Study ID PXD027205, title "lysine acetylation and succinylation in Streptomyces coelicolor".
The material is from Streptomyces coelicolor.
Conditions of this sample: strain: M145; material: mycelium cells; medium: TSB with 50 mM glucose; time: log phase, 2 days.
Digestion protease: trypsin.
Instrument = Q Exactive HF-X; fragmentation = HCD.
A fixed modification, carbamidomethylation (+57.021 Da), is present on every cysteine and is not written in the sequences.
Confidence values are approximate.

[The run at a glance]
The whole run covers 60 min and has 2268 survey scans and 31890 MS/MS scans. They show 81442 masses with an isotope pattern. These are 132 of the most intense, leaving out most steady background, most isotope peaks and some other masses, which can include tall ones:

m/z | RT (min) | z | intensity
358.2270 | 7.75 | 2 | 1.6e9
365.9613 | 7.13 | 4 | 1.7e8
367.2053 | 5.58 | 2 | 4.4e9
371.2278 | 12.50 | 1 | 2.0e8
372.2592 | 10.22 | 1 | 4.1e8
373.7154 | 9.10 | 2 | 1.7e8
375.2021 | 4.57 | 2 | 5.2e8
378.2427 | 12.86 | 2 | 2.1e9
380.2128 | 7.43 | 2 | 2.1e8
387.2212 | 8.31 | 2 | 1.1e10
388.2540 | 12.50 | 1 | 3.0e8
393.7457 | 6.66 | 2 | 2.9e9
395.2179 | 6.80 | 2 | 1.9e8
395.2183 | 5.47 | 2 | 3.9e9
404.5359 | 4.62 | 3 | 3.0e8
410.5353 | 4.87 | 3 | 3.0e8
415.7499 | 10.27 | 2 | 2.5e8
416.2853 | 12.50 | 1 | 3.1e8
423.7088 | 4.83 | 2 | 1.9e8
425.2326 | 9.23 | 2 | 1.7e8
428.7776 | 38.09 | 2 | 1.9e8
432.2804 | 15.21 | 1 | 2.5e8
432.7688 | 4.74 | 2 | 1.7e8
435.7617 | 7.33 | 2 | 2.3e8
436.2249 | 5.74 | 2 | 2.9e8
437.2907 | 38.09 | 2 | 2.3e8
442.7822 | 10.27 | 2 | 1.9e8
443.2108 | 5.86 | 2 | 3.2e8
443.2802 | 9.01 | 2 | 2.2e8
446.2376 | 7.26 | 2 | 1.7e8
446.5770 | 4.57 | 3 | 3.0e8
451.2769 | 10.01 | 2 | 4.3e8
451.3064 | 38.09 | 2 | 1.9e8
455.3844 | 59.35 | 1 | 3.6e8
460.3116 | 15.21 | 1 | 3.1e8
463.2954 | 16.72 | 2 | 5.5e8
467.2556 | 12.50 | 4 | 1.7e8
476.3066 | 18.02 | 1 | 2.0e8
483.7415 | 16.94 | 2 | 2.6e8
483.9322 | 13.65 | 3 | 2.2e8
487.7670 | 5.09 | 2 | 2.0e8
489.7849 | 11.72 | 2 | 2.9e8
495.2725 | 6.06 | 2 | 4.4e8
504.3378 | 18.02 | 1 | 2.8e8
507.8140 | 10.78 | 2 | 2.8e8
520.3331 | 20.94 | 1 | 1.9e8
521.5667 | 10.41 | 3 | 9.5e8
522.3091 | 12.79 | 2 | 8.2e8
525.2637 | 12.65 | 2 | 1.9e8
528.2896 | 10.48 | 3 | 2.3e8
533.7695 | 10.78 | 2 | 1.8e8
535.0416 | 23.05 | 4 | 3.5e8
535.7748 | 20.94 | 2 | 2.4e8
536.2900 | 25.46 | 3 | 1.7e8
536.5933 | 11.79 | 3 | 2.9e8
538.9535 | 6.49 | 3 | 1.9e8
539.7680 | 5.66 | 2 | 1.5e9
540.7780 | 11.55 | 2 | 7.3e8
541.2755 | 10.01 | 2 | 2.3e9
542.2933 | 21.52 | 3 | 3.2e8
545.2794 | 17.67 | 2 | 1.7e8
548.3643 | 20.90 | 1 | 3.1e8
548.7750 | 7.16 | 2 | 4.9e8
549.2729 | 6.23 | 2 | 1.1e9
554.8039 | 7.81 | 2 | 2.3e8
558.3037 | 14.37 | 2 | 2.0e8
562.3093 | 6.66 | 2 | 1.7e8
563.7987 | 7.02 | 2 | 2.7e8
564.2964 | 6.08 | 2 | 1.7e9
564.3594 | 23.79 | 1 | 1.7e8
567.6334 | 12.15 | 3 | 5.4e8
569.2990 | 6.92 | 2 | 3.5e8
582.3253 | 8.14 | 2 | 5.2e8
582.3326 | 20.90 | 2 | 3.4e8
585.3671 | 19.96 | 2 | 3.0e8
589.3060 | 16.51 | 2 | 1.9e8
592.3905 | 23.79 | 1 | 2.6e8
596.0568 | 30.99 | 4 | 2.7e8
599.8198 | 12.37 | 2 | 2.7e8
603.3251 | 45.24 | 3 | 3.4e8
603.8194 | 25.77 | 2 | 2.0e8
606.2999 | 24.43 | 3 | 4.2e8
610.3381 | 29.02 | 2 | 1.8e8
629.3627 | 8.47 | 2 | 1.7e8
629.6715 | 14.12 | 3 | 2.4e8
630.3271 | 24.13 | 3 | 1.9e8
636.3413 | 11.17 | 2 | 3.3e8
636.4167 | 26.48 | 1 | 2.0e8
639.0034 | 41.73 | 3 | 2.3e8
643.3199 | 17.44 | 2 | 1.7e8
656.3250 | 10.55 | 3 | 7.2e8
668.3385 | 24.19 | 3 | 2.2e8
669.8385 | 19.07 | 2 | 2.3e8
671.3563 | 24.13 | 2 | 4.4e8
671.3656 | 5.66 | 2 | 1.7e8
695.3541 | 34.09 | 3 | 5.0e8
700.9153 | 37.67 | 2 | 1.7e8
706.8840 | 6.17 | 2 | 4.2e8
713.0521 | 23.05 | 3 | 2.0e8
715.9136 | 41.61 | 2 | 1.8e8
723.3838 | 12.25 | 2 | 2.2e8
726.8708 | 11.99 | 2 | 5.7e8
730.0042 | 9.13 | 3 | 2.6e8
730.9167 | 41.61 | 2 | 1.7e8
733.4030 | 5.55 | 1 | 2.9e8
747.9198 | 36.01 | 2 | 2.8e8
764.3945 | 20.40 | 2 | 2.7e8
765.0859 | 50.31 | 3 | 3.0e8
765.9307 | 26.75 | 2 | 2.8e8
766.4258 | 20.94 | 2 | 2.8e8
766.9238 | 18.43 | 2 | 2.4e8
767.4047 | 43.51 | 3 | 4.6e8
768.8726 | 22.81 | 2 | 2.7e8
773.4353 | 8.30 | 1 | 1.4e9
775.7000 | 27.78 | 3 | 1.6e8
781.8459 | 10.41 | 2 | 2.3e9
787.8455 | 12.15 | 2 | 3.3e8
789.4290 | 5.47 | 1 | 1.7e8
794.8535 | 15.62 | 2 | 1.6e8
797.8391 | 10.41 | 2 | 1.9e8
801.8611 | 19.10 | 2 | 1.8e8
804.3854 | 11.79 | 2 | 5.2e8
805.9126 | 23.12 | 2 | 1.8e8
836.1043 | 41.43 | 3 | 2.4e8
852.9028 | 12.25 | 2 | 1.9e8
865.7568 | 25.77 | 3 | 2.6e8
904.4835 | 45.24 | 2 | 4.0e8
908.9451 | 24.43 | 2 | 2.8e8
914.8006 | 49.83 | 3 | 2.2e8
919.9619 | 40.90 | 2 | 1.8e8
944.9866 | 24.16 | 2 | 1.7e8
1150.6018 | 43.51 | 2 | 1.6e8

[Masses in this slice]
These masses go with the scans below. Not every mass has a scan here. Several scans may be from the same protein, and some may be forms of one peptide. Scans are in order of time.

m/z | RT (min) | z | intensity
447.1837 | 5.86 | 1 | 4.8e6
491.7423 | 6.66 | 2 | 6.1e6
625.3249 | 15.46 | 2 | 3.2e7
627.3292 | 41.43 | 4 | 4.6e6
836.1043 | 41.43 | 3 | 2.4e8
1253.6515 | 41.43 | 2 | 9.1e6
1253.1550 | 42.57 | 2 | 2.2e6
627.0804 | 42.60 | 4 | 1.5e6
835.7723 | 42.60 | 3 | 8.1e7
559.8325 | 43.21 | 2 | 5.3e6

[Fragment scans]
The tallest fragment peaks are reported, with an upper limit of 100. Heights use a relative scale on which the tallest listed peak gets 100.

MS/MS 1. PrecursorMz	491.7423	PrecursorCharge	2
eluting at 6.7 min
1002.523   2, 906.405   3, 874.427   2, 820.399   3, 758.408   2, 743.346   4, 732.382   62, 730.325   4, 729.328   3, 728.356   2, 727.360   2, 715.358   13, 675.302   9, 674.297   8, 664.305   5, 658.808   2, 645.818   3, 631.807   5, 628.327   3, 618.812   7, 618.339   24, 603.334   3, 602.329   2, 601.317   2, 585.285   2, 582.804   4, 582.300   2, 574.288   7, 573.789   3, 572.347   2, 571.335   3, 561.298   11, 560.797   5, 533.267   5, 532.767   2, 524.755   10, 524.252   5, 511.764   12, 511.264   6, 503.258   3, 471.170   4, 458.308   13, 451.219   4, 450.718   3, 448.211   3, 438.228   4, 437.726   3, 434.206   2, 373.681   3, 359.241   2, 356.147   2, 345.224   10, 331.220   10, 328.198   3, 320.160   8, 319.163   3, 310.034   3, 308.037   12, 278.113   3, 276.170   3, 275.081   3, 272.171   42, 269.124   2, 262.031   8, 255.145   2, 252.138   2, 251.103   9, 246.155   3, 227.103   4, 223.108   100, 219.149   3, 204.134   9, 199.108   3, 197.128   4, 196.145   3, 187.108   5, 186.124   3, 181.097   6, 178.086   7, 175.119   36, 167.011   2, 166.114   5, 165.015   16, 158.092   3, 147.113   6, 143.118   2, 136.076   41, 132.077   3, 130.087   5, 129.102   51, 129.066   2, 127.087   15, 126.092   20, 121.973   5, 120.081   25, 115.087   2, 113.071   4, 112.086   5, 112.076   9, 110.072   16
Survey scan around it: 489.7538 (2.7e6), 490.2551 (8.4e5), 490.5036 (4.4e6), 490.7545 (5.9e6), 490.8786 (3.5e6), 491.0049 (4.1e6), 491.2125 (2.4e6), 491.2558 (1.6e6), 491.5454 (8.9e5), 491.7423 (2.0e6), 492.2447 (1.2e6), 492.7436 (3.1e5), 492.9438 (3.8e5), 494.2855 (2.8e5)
Best match: SYNCLK(ac)R
ID confidence: very likely, 90%
Source protein: DNA-directed RNA polymerase subunit alpha (rpoA, P60312)
Assigned peaks:
112.086	imm(R-NH3)
126.092	imm(K(ac)-NH3)
136.076	imm(Y)
143.118	imm(K(ac))
158.092	y1-NH3
175.119	y1
223.108	a2
251.103	b2
328.198	y2-NH3
345.224	y2
458.308	y3
601.317	y4-NH3
618.339	y4
715.358	y5-NH3
732.382	y5

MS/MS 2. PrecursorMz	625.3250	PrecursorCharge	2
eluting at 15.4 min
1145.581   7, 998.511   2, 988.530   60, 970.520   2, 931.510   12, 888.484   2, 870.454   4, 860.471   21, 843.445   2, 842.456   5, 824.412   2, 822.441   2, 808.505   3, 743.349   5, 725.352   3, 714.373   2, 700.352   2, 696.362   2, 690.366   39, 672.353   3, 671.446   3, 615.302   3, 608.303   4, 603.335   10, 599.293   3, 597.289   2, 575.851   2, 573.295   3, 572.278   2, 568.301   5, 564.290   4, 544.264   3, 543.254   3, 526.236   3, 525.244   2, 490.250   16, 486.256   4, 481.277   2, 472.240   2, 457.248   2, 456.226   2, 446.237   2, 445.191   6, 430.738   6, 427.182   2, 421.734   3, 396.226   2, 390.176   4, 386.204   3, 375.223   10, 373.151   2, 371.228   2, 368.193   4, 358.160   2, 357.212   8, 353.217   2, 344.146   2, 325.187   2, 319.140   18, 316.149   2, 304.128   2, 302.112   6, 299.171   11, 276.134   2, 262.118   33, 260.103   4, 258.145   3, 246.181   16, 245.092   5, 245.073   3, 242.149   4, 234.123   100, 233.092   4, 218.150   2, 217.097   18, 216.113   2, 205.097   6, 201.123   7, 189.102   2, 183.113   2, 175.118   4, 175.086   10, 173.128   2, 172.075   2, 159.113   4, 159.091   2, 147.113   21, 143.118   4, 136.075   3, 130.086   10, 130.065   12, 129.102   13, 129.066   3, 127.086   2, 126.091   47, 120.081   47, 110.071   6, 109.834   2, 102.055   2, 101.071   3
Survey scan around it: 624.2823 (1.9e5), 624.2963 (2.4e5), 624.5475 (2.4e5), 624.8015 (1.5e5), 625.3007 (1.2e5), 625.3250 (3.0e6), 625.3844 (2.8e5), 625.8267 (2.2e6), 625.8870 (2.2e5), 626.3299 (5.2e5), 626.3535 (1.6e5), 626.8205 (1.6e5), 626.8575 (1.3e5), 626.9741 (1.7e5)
Best match: NFGAK(ac)SIDEVK
ID confidence: near certain, 99%
Source protein: DNA-directed RNA polymerase subunit alpha (rpoA, P60312)
Assigned peaks:
101.071	GA-CO internal
102.055	imm(E)
120.081	imm(F)
126.091	imm(K(ac)-NH3)
129.066	GA internal
129.102	y1-H2O
130.086	y1-NH3
143.118	imm(K(ac))
147.113	y1
173.128	SI-CO internal
183.113	SI-H2O internal
201.123	SI internal
205.097	FG internal
234.123	a2
242.149	AK(ac) internal
245.092	b2-NH3
246.181	y2
258.145	K(ac)S internal
262.118	b2
276.134	FGA internal
299.171	GAK(ac) internal
302.112	b3-NH3
316.149	SID internal
319.140	b3
344.146	DEV internal
353.217	K(ac)SI-H2O internal
357.212	y3-H2O
358.160	IDE internal
371.228	K(ac)SI internal
373.151	b4-NH3
375.223	y3
386.204	GAK(ac)S internal
390.176	b4
421.734	y7-H2O++
430.738	y7++
445.191	SIDE internal
446.237	FGAK(ac) internal
457.248	y8-H2O++
472.240	y4-H2O
486.256	y9-NH3++
490.250	y4
543.254	b5-NH3
568.301	y10++
603.335	y5
672.353	y6-H2O
690.366	y6
842.456	y7-H2O
843.445	y7-NH3
860.471	y7
931.510	y8
970.520	y9-H2O
988.530	y9

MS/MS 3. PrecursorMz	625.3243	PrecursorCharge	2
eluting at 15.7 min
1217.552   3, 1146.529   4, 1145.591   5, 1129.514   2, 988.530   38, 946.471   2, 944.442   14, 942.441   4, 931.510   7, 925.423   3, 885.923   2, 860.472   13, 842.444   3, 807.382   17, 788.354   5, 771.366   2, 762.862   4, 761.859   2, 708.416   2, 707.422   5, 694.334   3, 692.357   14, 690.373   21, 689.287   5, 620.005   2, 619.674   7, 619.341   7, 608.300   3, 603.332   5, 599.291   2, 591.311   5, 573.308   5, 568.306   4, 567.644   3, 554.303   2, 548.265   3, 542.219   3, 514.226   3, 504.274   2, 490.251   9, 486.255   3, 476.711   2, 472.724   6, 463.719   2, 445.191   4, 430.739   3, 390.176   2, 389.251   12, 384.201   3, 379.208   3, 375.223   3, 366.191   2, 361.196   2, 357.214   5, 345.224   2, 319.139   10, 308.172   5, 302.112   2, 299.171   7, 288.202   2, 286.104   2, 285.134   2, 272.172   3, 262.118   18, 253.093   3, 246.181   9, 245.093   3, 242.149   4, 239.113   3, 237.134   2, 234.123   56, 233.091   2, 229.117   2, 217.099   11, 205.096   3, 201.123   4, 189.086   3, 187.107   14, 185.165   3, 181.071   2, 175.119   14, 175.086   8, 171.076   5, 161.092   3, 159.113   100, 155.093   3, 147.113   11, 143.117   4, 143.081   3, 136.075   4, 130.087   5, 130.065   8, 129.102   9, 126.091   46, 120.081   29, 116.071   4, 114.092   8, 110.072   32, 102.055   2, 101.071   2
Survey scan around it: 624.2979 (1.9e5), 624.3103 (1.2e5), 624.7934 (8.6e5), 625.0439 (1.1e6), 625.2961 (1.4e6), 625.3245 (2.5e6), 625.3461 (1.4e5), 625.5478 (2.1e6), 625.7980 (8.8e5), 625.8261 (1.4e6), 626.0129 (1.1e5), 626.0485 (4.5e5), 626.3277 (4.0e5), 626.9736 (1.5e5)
Same precursor as scan 2 and at about the same time. Recurring here: that scan's y4, y5, y6, y7, y7++, y8, y9 and y10++.
Best match: NFGAK(ac)SIDEVK
ID confidence: near certain, 99%
Source protein: DNA-directed RNA polymerase subunit alpha (rpoA, P60312)
Assigned peaks:
102.055	imm(E)
120.081	imm(F)
126.091	imm(K(ac)-NH3)
129.102	y1-H2O
130.087	y1-NH3
143.117	imm(K(ac))
147.113	y1
234.123	a2
245.093	b2-NH3
246.181	y2
262.118	b2
299.171	GAK(ac) internal
302.112	b3-NH3
319.139	b3
357.214	y3-H2O
375.223	y3
390.176	b4
430.739	y7++
445.191	SIDE internal
486.255	y9-NH3++
490.251	y4
568.306	y10++
603.332	y5
690.373	y6
860.472	y7
931.510	y8
988.530	y9

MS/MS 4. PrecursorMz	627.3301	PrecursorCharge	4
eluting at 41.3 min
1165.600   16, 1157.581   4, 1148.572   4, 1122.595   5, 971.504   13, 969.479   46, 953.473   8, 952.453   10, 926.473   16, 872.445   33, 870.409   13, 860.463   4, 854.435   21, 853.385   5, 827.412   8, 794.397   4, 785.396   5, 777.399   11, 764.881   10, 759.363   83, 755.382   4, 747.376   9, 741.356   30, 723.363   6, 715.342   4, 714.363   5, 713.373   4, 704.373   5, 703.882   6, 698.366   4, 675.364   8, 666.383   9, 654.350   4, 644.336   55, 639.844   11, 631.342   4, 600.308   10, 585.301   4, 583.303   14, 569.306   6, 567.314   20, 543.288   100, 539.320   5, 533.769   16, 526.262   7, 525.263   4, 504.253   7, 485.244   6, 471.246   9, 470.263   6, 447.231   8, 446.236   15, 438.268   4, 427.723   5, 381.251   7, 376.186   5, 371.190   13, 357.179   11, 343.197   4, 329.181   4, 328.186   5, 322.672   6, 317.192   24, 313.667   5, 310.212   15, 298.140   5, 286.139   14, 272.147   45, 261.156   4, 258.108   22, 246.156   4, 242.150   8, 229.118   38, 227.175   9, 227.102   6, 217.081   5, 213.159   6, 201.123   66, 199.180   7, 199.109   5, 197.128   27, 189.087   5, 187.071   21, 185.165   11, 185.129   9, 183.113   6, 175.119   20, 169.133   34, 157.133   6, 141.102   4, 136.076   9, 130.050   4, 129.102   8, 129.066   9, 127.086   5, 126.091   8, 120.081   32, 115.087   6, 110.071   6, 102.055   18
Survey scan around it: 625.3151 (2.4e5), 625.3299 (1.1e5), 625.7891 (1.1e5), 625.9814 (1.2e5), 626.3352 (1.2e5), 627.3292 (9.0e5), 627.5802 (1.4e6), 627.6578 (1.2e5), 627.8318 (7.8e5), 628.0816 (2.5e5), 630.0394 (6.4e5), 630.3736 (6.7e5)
Best match: DLFAK(carb)HDVPVLAGEVIDTPEAAR
ID confidence: very likely, 85%
Source protein: Succinate--CoA ligase [ADP-forming] subunit beta 1 (sucC1, Q9KY56)
Assigned peaks:
102.055	imm(E)
110.071	imm(H)
120.081	imm(F)
129.066	AG internal
157.133	LA-CO internal
169.133	VP-CO internal
175.119	y1
185.129	LA internal
185.165	VL-CO internal
187.071	GE internal
189.087	DT-CO internal
197.128	VP internal
199.109	TP internal
201.123	a2
213.159	VL internal
217.081	DT internal
227.102	PE internal
229.118	b2
242.150	LAG internal
246.156	y2
258.108	AGE internal
272.147	y5++
286.139	GEV internal
298.140	PEA internal
310.212	PVL internal
313.667	y6-H2O++
317.192	y3
322.672	y6++
328.186	VID internal
357.179	AGEV internal
371.190	LAGE internal
376.186	b3
381.251	PVLA internal
427.723	y8-H2O++
438.268	PVLAG internal
446.236	y4
485.244	b8++
526.262	y5-NH3
533.769	b9++
543.288	y5
567.314	PVLAGE internal
583.303	b10++
600.308	b5-H2O
639.844	b11++
644.336	y6
675.364	b12++
741.356	y7-H2O
755.382	b6
759.363	y7
853.385	b7-NH3
854.435	y8-H2O
870.409	b7
872.445	y8
952.453	b8-NH3
969.479	b8
1148.572	b10-NH3
1157.581	y11
1165.600	b10

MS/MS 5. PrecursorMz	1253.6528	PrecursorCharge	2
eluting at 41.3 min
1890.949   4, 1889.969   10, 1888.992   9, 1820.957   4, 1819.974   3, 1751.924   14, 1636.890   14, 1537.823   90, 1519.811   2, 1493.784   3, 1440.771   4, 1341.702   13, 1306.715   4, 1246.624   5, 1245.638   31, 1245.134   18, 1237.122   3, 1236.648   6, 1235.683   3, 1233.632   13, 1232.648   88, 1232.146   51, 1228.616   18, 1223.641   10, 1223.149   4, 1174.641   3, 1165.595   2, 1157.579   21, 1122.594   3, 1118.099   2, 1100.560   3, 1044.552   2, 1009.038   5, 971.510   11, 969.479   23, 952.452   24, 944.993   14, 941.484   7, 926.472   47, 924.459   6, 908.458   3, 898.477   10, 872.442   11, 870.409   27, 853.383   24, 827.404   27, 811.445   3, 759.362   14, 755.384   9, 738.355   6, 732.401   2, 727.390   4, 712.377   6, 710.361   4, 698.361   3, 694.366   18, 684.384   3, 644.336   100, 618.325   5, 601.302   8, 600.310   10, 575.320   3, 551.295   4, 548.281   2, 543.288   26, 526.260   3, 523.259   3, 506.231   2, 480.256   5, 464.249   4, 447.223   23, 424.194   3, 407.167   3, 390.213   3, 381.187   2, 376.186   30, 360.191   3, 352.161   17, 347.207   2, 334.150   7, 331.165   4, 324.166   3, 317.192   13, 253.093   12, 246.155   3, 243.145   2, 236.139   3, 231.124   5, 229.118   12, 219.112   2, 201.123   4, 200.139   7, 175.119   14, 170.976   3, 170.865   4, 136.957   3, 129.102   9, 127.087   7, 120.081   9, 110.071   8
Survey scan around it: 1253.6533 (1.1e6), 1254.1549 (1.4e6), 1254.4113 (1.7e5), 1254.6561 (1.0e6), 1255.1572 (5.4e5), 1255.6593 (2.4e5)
The same neutral mass as scan 4, at another charge and at about the same time. The peaks in common include that scan's y1, y2, y3, y5, y6, y7, y8 and y11.
Best match: DLFAK(carb)HDVPVLAGEVIDTPEAAR
ID confidence: very likely, 90%
Source protein: Succinate--CoA ligase [ADP-forming] subunit beta 1 (sucC1, Q9KY56)
Assigned peaks:
110.071	imm(H)
120.081	imm(F)
175.119	y1
201.123	a2
219.112	FA internal
229.118	b2
243.145	AK(carb) internal
246.155	y2
253.093	HD internal
317.192	y3
352.161	HDV internal
376.186	b3
390.213	FAK(carb) internal
424.194	K(carb)HD internal
447.223	b4
523.259	K(carb)HDV internal
526.260	y5-NH3
543.288	y5
600.310	b5-H2O
601.302	b5-NH3
618.325	b5
644.336	y6
712.377	y14-NH3++
727.390	a6
738.355	b6-NH3
755.384	b6
759.362	y7
853.383	b7-NH3
870.409	b7
872.442	y8
941.484	a8
944.993	y18++
952.452	b8-NH3
969.479	b8
971.510	y9
1100.560	y10
1157.579	y11
1165.595	b10
1228.616	y12
1245.134	precursor-NH3++
1245.638	precursor-NH3++ isotope
1341.702	y13
1440.771	y14
1519.811	y15-H2O
1537.823	y15
1636.890	y16
1751.924	y17
1888.992	y18

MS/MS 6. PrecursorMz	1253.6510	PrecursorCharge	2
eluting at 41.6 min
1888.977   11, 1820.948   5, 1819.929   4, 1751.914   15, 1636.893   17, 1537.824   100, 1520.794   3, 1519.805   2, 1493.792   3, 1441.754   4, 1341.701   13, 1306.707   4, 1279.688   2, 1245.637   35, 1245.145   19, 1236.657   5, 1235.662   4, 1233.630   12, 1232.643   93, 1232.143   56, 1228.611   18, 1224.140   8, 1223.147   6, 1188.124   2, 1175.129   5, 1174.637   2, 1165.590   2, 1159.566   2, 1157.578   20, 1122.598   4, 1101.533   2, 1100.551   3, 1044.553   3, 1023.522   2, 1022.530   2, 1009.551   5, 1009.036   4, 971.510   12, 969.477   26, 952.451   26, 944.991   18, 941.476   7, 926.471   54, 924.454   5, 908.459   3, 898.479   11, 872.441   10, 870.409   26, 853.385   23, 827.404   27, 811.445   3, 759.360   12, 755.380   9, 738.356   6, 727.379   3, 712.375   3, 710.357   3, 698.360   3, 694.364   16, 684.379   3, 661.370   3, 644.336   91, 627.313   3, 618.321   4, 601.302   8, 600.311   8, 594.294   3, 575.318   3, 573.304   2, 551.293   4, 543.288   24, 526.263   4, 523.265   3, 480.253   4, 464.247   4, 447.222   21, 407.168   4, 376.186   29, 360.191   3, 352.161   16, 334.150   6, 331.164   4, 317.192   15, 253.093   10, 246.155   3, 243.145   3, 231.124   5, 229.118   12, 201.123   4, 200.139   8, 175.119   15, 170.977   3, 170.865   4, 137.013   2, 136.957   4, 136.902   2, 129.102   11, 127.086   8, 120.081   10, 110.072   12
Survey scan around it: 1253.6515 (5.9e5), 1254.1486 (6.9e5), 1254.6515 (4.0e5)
The same precursor as scan 5 and at about the same time. Recurring here: scan 5's y11, y12, y13, y15, y16, y17, y18 and y18++.
Best match: DLFAK(carb)HDVPVLAGEVIDTPEAAR
ID confidence: very likely, 90%
Source protein: Succinate--CoA ligase [ADP-forming] subunit beta 1 (sucC1, Q9KY56)
Assigned peaks:
110.072	imm(H)
120.081	imm(F)
175.119	y1
201.123	a2
229.118	b2
243.145	AK(carb) internal
246.155	y2
253.093	HD internal
317.192	y3
352.161	HDV internal
376.186	b3
447.222	b4
523.265	K(carb)HDV internal
526.263	y5-NH3
543.288	y5
600.311	b5-H2O
601.302	b5-NH3
618.321	b5
627.313	y6-NH3
644.336	y6
712.375	y14-NH3++
738.356	b6-NH3
755.380	b6
759.360	y7
853.385	b7-NH3
870.409	b7
872.441	y8
941.476	a8
944.991	y18++
952.451	b8-NH3
969.477	b8
971.510	y9
1022.530	b19-NH3++
1100.551	y10
1157.578	y11
1165.590	b10
1228.611	y12
1245.145	precursor-NH3++
1245.637	precursor-NH3++ isotope
1341.701	y13
1519.805	y15-H2O
1520.794	y15-NH3
1537.824	y15
1636.893	y16
1751.914	y17
1888.977	y18

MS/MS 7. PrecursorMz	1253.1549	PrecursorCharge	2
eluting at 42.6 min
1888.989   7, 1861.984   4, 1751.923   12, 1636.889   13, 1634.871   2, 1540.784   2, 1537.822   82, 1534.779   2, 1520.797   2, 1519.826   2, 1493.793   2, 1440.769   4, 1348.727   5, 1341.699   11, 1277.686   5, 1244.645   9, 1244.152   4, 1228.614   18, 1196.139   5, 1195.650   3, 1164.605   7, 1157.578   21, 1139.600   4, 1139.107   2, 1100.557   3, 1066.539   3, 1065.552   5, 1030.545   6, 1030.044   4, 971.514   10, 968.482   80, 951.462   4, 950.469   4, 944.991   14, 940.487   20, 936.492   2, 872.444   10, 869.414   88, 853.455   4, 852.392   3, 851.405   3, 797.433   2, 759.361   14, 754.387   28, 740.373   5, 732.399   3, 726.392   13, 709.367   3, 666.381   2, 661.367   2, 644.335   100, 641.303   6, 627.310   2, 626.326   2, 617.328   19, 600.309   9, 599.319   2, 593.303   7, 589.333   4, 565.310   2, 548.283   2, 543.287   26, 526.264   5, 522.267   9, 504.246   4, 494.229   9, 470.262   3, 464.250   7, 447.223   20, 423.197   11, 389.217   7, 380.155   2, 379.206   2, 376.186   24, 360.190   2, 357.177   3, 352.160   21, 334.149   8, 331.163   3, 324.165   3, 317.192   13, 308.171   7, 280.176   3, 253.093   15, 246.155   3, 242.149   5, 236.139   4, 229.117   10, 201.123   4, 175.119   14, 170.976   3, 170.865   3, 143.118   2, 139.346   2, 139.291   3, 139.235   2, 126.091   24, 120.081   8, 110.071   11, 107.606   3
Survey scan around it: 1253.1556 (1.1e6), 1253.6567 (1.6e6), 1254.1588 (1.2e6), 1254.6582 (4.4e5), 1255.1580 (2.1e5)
Relative to scan 6, this peptide measures about 0.99 Da lighter. The peaks in common include that scan's y11, y12, y13, y15, y16, y17, y18 and y18++. Shifted by that mass: scan 6's b5 to 617.328, b6 to 754.387, b7 to 869.414, b8 to 968.482, b10 to 1164.605.
Best match: DLFAK(ac)HDVPVLAGEVIDTPEAAR
ID confidence: near certain, 99%
Source protein: Succinate--CoA ligase [ADP-forming] subunit beta 1 (sucC1, Q9KY56)
Assigned peaks:
110.071	imm(H)
120.081	imm(F)
126.091	imm(K(ac)-NH3)
143.118	imm(K(ac))
175.119	y1
201.123	a2
229.117	b2
242.149	AK(ac) internal
246.155	y2
253.093	HD internal
280.176	K(ac)H-CO internal
308.171	K(ac)H internal
317.192	y3
352.160	HDV internal
357.177	AGEV internal
376.186	b3
379.206	AK(ac)H internal
389.217	FAK(ac) internal
423.197	K(ac)HD internal
447.223	b4
522.267	K(ac)HDV internal
526.264	y5-NH3
543.287	y5
589.333	a5
599.319	b5-H2O
617.328	b5
626.326	y6-H2O
627.310	y6-NH3
644.335	y6
726.392	a6
754.387	b6
759.361	y7
851.405	b7-H2O
852.392	b7-NH3
869.414	b7
872.444	y8
940.487	a8
944.991	y18++
950.469	b8-H2O
951.462	b8-NH3
968.482	b8
971.514	y9
1030.044	y19++
1030.545	b19++
1100.557	y10
1157.578	y11
1164.605	b10
1228.614	y12
1244.152	precursor-H2O++
1244.645	precursor-NH3++
1277.686	b11
1341.699	y13
1348.727	b12
1440.769	y14
1520.797	y15-NH3
1534.779	b14
1537.822	y15
1636.889	y16
1751.923	y17
1888.989	y18

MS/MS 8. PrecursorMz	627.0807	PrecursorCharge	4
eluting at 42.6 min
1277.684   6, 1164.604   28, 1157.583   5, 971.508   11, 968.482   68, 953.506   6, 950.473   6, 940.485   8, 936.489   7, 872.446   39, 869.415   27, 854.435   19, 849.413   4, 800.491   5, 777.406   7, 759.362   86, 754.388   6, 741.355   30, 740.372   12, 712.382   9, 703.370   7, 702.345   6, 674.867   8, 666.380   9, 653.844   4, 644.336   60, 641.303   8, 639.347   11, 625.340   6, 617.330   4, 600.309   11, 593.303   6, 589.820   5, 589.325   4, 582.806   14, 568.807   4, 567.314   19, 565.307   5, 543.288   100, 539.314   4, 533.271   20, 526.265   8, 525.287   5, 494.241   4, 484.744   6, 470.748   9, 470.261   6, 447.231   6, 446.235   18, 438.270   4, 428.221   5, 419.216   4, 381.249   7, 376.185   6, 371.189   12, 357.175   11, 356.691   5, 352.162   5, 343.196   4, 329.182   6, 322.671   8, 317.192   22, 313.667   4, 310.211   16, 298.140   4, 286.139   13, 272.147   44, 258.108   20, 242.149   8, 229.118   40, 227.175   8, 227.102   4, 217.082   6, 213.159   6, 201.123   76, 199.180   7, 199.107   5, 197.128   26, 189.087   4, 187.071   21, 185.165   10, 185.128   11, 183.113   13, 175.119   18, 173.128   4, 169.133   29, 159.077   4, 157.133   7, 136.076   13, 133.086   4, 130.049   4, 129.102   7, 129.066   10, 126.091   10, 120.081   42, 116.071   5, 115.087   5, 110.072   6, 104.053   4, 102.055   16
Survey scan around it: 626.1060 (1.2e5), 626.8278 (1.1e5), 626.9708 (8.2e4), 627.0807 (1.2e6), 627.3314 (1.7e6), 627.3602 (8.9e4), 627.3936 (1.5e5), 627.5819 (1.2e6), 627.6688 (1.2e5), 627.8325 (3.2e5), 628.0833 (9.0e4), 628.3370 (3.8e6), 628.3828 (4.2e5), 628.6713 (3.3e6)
Same neutral mass as scan 7, at another charge and at about the same time. The peaks in common include that scan's y1, y3, y5, y6, y7, y8, y9 and y11.
Best match: DLFAK(ac)HDVPVLAGEVIDTPEAAR
ID confidence: near certain, 99%
Source protein: Succinate--CoA ligase [ADP-forming] subunit beta 1 (sucC1, Q9KY56)
Assigned peaks:
102.055	imm(E)
110.072	imm(H)
120.081	imm(F)
126.091	imm(K(ac)-NH3)
129.066	AG internal
157.133	LA-CO internal
159.077	GE-CO internal
169.133	VP-CO internal
175.119	y1
185.128	LA internal
185.165	VL-CO internal
187.071	GE internal
189.087	DT-CO internal
197.128	VP internal
199.107	TP internal
201.123	a2
213.159	VL internal
217.082	DT internal
227.102	PE internal
229.118	b2
242.149	AK(ac) internal
258.108	AGE internal
272.147	y5++
286.139	GEV internal
298.140	PEA internal
310.211	PVL internal
313.667	y6-H2O++
317.192	y3
322.671	y6++
352.162	HDV internal
357.175	AGEV internal
376.185	b3
381.249	PVLA internal
428.221	y4-H2O
438.270	PVLAG internal
446.235	y4
484.744	b8++
526.265	y5-NH3
533.271	b9++
543.288	y5
567.314	PVLAGE internal
582.806	b10++
617.330	b5
639.347	b11++
644.336	y6
674.867	b12++
703.370	b13++
741.355	y7-H2O
754.388	b6
759.362	y7
854.435	y8-H2O
869.415	b7
872.446	y8
940.485	a8
950.473	b8-H2O
953.506	y9-H2O
968.482	b8
971.508	y9
1157.583	y11
1164.604	b10
1277.684	b11

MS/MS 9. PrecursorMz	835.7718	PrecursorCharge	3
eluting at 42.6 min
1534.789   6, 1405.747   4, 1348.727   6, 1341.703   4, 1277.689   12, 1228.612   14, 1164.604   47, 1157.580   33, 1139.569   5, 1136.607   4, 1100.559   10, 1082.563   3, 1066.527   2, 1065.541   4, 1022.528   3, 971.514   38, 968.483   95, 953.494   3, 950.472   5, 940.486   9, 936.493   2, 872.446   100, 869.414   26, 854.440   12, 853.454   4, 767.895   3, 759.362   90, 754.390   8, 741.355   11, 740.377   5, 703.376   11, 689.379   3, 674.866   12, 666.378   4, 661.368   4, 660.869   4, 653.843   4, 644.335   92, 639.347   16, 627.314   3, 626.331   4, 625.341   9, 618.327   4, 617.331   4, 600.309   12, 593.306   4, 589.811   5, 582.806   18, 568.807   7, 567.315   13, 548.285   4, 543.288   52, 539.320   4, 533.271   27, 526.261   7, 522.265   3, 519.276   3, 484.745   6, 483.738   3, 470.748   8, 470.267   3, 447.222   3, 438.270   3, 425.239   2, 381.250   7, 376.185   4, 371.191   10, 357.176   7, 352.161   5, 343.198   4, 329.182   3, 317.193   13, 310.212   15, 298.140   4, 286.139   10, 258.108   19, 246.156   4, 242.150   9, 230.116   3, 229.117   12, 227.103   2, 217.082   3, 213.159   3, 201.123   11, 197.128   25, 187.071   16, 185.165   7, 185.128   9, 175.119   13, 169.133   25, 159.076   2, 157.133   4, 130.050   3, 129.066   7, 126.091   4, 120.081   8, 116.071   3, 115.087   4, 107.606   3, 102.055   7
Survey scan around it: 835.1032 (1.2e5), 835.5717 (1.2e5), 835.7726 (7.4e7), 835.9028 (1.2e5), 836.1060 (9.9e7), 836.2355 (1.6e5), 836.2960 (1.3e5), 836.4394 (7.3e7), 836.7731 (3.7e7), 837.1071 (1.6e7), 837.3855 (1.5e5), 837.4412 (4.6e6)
The same neutral mass as scan 8, at another charge and at about the same time. Recurring here: that scan's y1, y3, y5, y6, y7, y8, y9 and y11.
Best match: DLFAK(ac)HDVPVLAGEVIDTPEAAR
ID confidence: near certain, 99%
Source protein: Succinate--CoA ligase [ADP-forming] subunit beta 1 (sucC1, Q9KY56)
Assigned peaks:
102.055	imm(E)
120.081	imm(F)
126.091	imm(K(ac)-NH3)
129.066	AG internal
157.133	LA-CO internal
159.076	GE-CO internal
169.133	VP-CO internal
175.119	y1
185.128	LA internal
185.165	VL-CO internal
187.071	GE internal
197.128	VP internal
201.123	a2
213.159	VL internal
217.082	DT internal
227.103	PE internal
229.117	b2
242.150	AK(ac) internal
246.156	y2
258.108	AGE internal
286.139	GEV internal
298.140	PEA internal
310.212	PVL internal
317.193	y3
352.161	HDV internal
357.176	AGEV internal
371.191	LAGE internal
376.185	b3
381.250	PVLA internal
438.270	PVLAG internal
447.222	b4
484.745	b8++
522.265	K(ac)HDV internal
526.261	y5-NH3
533.271	b9++
543.288	y5
567.315	PVLAGE internal
582.806	b10++
617.331	b5
626.331	y6-H2O
627.314	y6-NH3
639.347	b11++
644.335	y6
674.866	b12++
703.376	b13++
741.355	y7-H2O
754.390	b6
759.362	y7
767.895	b14++
854.440	y8-H2O
869.414	b7
872.446	y8
940.486	a8
950.472	b8-H2O
968.483	b8
971.514	y9
1065.541	b9
1100.559	y10
1136.607	a10
1139.569	y11-H2O
1157.580	y11
1164.604	b10
1228.612	y12
1277.689	b11
1341.703	y13
1348.727	b12
1405.747	b13
1534.789	b14

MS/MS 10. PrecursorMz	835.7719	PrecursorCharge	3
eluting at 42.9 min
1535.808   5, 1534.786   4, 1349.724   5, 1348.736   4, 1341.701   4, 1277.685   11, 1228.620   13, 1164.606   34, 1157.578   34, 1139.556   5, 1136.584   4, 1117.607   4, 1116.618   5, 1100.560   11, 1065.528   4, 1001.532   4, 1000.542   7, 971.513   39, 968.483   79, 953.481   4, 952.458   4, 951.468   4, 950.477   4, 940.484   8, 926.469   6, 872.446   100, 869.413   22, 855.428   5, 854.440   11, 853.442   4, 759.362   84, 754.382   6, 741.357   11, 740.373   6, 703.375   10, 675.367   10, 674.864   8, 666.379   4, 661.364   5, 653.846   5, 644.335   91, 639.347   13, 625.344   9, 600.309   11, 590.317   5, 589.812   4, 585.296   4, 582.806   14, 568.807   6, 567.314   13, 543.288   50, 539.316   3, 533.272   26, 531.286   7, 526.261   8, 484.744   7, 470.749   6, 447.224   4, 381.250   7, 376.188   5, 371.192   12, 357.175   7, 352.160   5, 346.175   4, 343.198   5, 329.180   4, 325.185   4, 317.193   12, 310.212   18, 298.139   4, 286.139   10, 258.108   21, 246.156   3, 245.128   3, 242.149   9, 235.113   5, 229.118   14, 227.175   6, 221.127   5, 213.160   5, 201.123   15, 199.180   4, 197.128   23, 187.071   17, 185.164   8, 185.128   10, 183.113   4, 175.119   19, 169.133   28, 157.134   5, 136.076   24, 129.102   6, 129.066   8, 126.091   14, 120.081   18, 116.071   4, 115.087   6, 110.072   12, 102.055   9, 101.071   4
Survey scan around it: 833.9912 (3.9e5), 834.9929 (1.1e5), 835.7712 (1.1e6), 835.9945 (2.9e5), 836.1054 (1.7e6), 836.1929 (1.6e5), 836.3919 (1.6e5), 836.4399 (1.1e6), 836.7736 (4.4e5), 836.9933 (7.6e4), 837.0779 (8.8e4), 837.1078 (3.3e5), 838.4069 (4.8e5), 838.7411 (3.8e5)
Same neutral mass as scan 8, in a different charge state and at about the same time. Shared peaks include that scan's y1, y3, y5, y6, y7, y8, y9 and y11.
Best match: DLFAK(ac)HDVPVLAGEVIDTPEAAR
ID confidence: near certain, 99%
Source protein: Succinate--CoA ligase [ADP-forming] subunit beta 1 (sucC1, Q9KY56)
Assigned peaks:
101.071	AG-CO internal
102.055	imm(E)
110.072	imm(H)
120.081	imm(F)
126.091	imm(K(ac)-NH3)
129.066	AG internal
157.134	LA-CO internal
169.133	VP-CO internal
175.119	y1
185.128	LA internal
185.164	VL-CO internal
187.071	GE internal
197.128	VP internal
201.123	a2
213.160	VL internal
229.118	b2
242.149	AK(ac) internal
246.156	y2
258.108	AGE internal
286.139	GEV internal
298.139	PEA internal
310.212	PVL internal
317.193	y3
352.160	HDV internal
357.175	AGEV internal
371.192	LAGE internal
376.188	b3
381.250	PVLA internal
447.224	b4
484.744	b8++
526.261	y5-NH3
533.272	b9++
543.288	y5
567.314	PVLAGE internal
582.806	b10++
639.347	b11++
644.335	y6
674.864	b12++
675.367	b12++ isotope
703.375	b13++
741.357	y7-H2O
754.382	b6
759.362	y7
854.440	y8-H2O
855.428	y8-NH3
869.413	b7
872.446	y8
940.484	a8
950.477	b8-H2O
968.483	b8
971.513	y9
1065.528	b9
1100.560	y10
1157.578	y11
1164.606	b10
1228.620	y12
1277.685	b11
1341.701	y13
1348.736	b12
1534.786	b14

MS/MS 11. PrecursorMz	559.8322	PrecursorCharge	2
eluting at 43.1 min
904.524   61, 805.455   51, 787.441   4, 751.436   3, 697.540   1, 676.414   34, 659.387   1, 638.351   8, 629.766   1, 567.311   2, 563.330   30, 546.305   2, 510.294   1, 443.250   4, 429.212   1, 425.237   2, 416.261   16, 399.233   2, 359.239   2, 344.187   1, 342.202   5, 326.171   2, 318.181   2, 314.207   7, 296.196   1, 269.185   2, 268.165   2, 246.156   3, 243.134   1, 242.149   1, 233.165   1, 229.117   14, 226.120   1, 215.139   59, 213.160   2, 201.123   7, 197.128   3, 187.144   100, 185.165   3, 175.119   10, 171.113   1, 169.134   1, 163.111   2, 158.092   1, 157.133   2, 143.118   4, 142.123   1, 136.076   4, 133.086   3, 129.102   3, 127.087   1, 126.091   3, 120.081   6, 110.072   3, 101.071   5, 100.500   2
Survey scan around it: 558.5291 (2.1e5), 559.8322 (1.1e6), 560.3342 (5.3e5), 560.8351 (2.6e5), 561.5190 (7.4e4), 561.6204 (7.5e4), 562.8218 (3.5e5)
Best match: TLVELFGLAR
ID confidence: near certain, 99%
Source protein: DNA-directed RNA polymerase subunit alpha (rpoA, P60312)
Assigned peaks:
120.081	imm(F)
143.118	GL-CO internal
158.092	y1-NH3
171.113	GL internal
175.119	y1
185.165	LV-CO internal
187.144	a2
197.128	b2-H2O
201.123	VE-CO internal
213.160	LV internal
215.139	b2
229.117	VE internal
242.149	GLA internal
243.134	EL internal
246.156	y2
296.196	b3-H2O
314.207	b3
318.181	LFG internal
342.202	LVE internal
359.239	y3
399.233	y4-NH3
416.261	y4
425.237	b4-H2O
443.250	b4
546.305	y5-NH3
563.330	y5
659.387	y6-NH3
676.414	y6
787.441	y7-H2O
805.455	y7
904.524	y8

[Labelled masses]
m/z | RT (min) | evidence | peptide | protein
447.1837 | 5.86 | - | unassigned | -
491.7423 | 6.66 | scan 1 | SYNCLK(ac)R | rpoA
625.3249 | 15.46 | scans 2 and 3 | NFGAK(ac)SIDEVK | rpoA
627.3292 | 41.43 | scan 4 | DLFAK(carb)HDVPVLAGEVIDTPEAAR | sucC1
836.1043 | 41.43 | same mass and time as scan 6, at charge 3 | DLFAK(carb)HDVPVLAGEVIDTPEAAR | sucC1
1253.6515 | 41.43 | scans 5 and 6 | DLFAK(carb)HDVPVLAGEVIDTPEAAR | sucC1
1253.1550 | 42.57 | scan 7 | DLFAK(ac)HDVPVLAGEVIDTPEAAR | sucC1
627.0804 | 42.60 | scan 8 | DLFAK(ac)HDVPVLAGEVIDTPEAAR | sucC1
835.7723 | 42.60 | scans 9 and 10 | DLFAK(ac)HDVPVLAGEVIDTPEAAR | sucC1
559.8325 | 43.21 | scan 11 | TLVELFGLAR | rpoA

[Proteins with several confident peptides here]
- Scans 1, 2, 3 and 11: 3 peptides of DNA-directed RNA polymerase subunit alpha (rpoA, P60312). These scans cover residues 214-223, 260-266 and 288-298 of its 340 residues.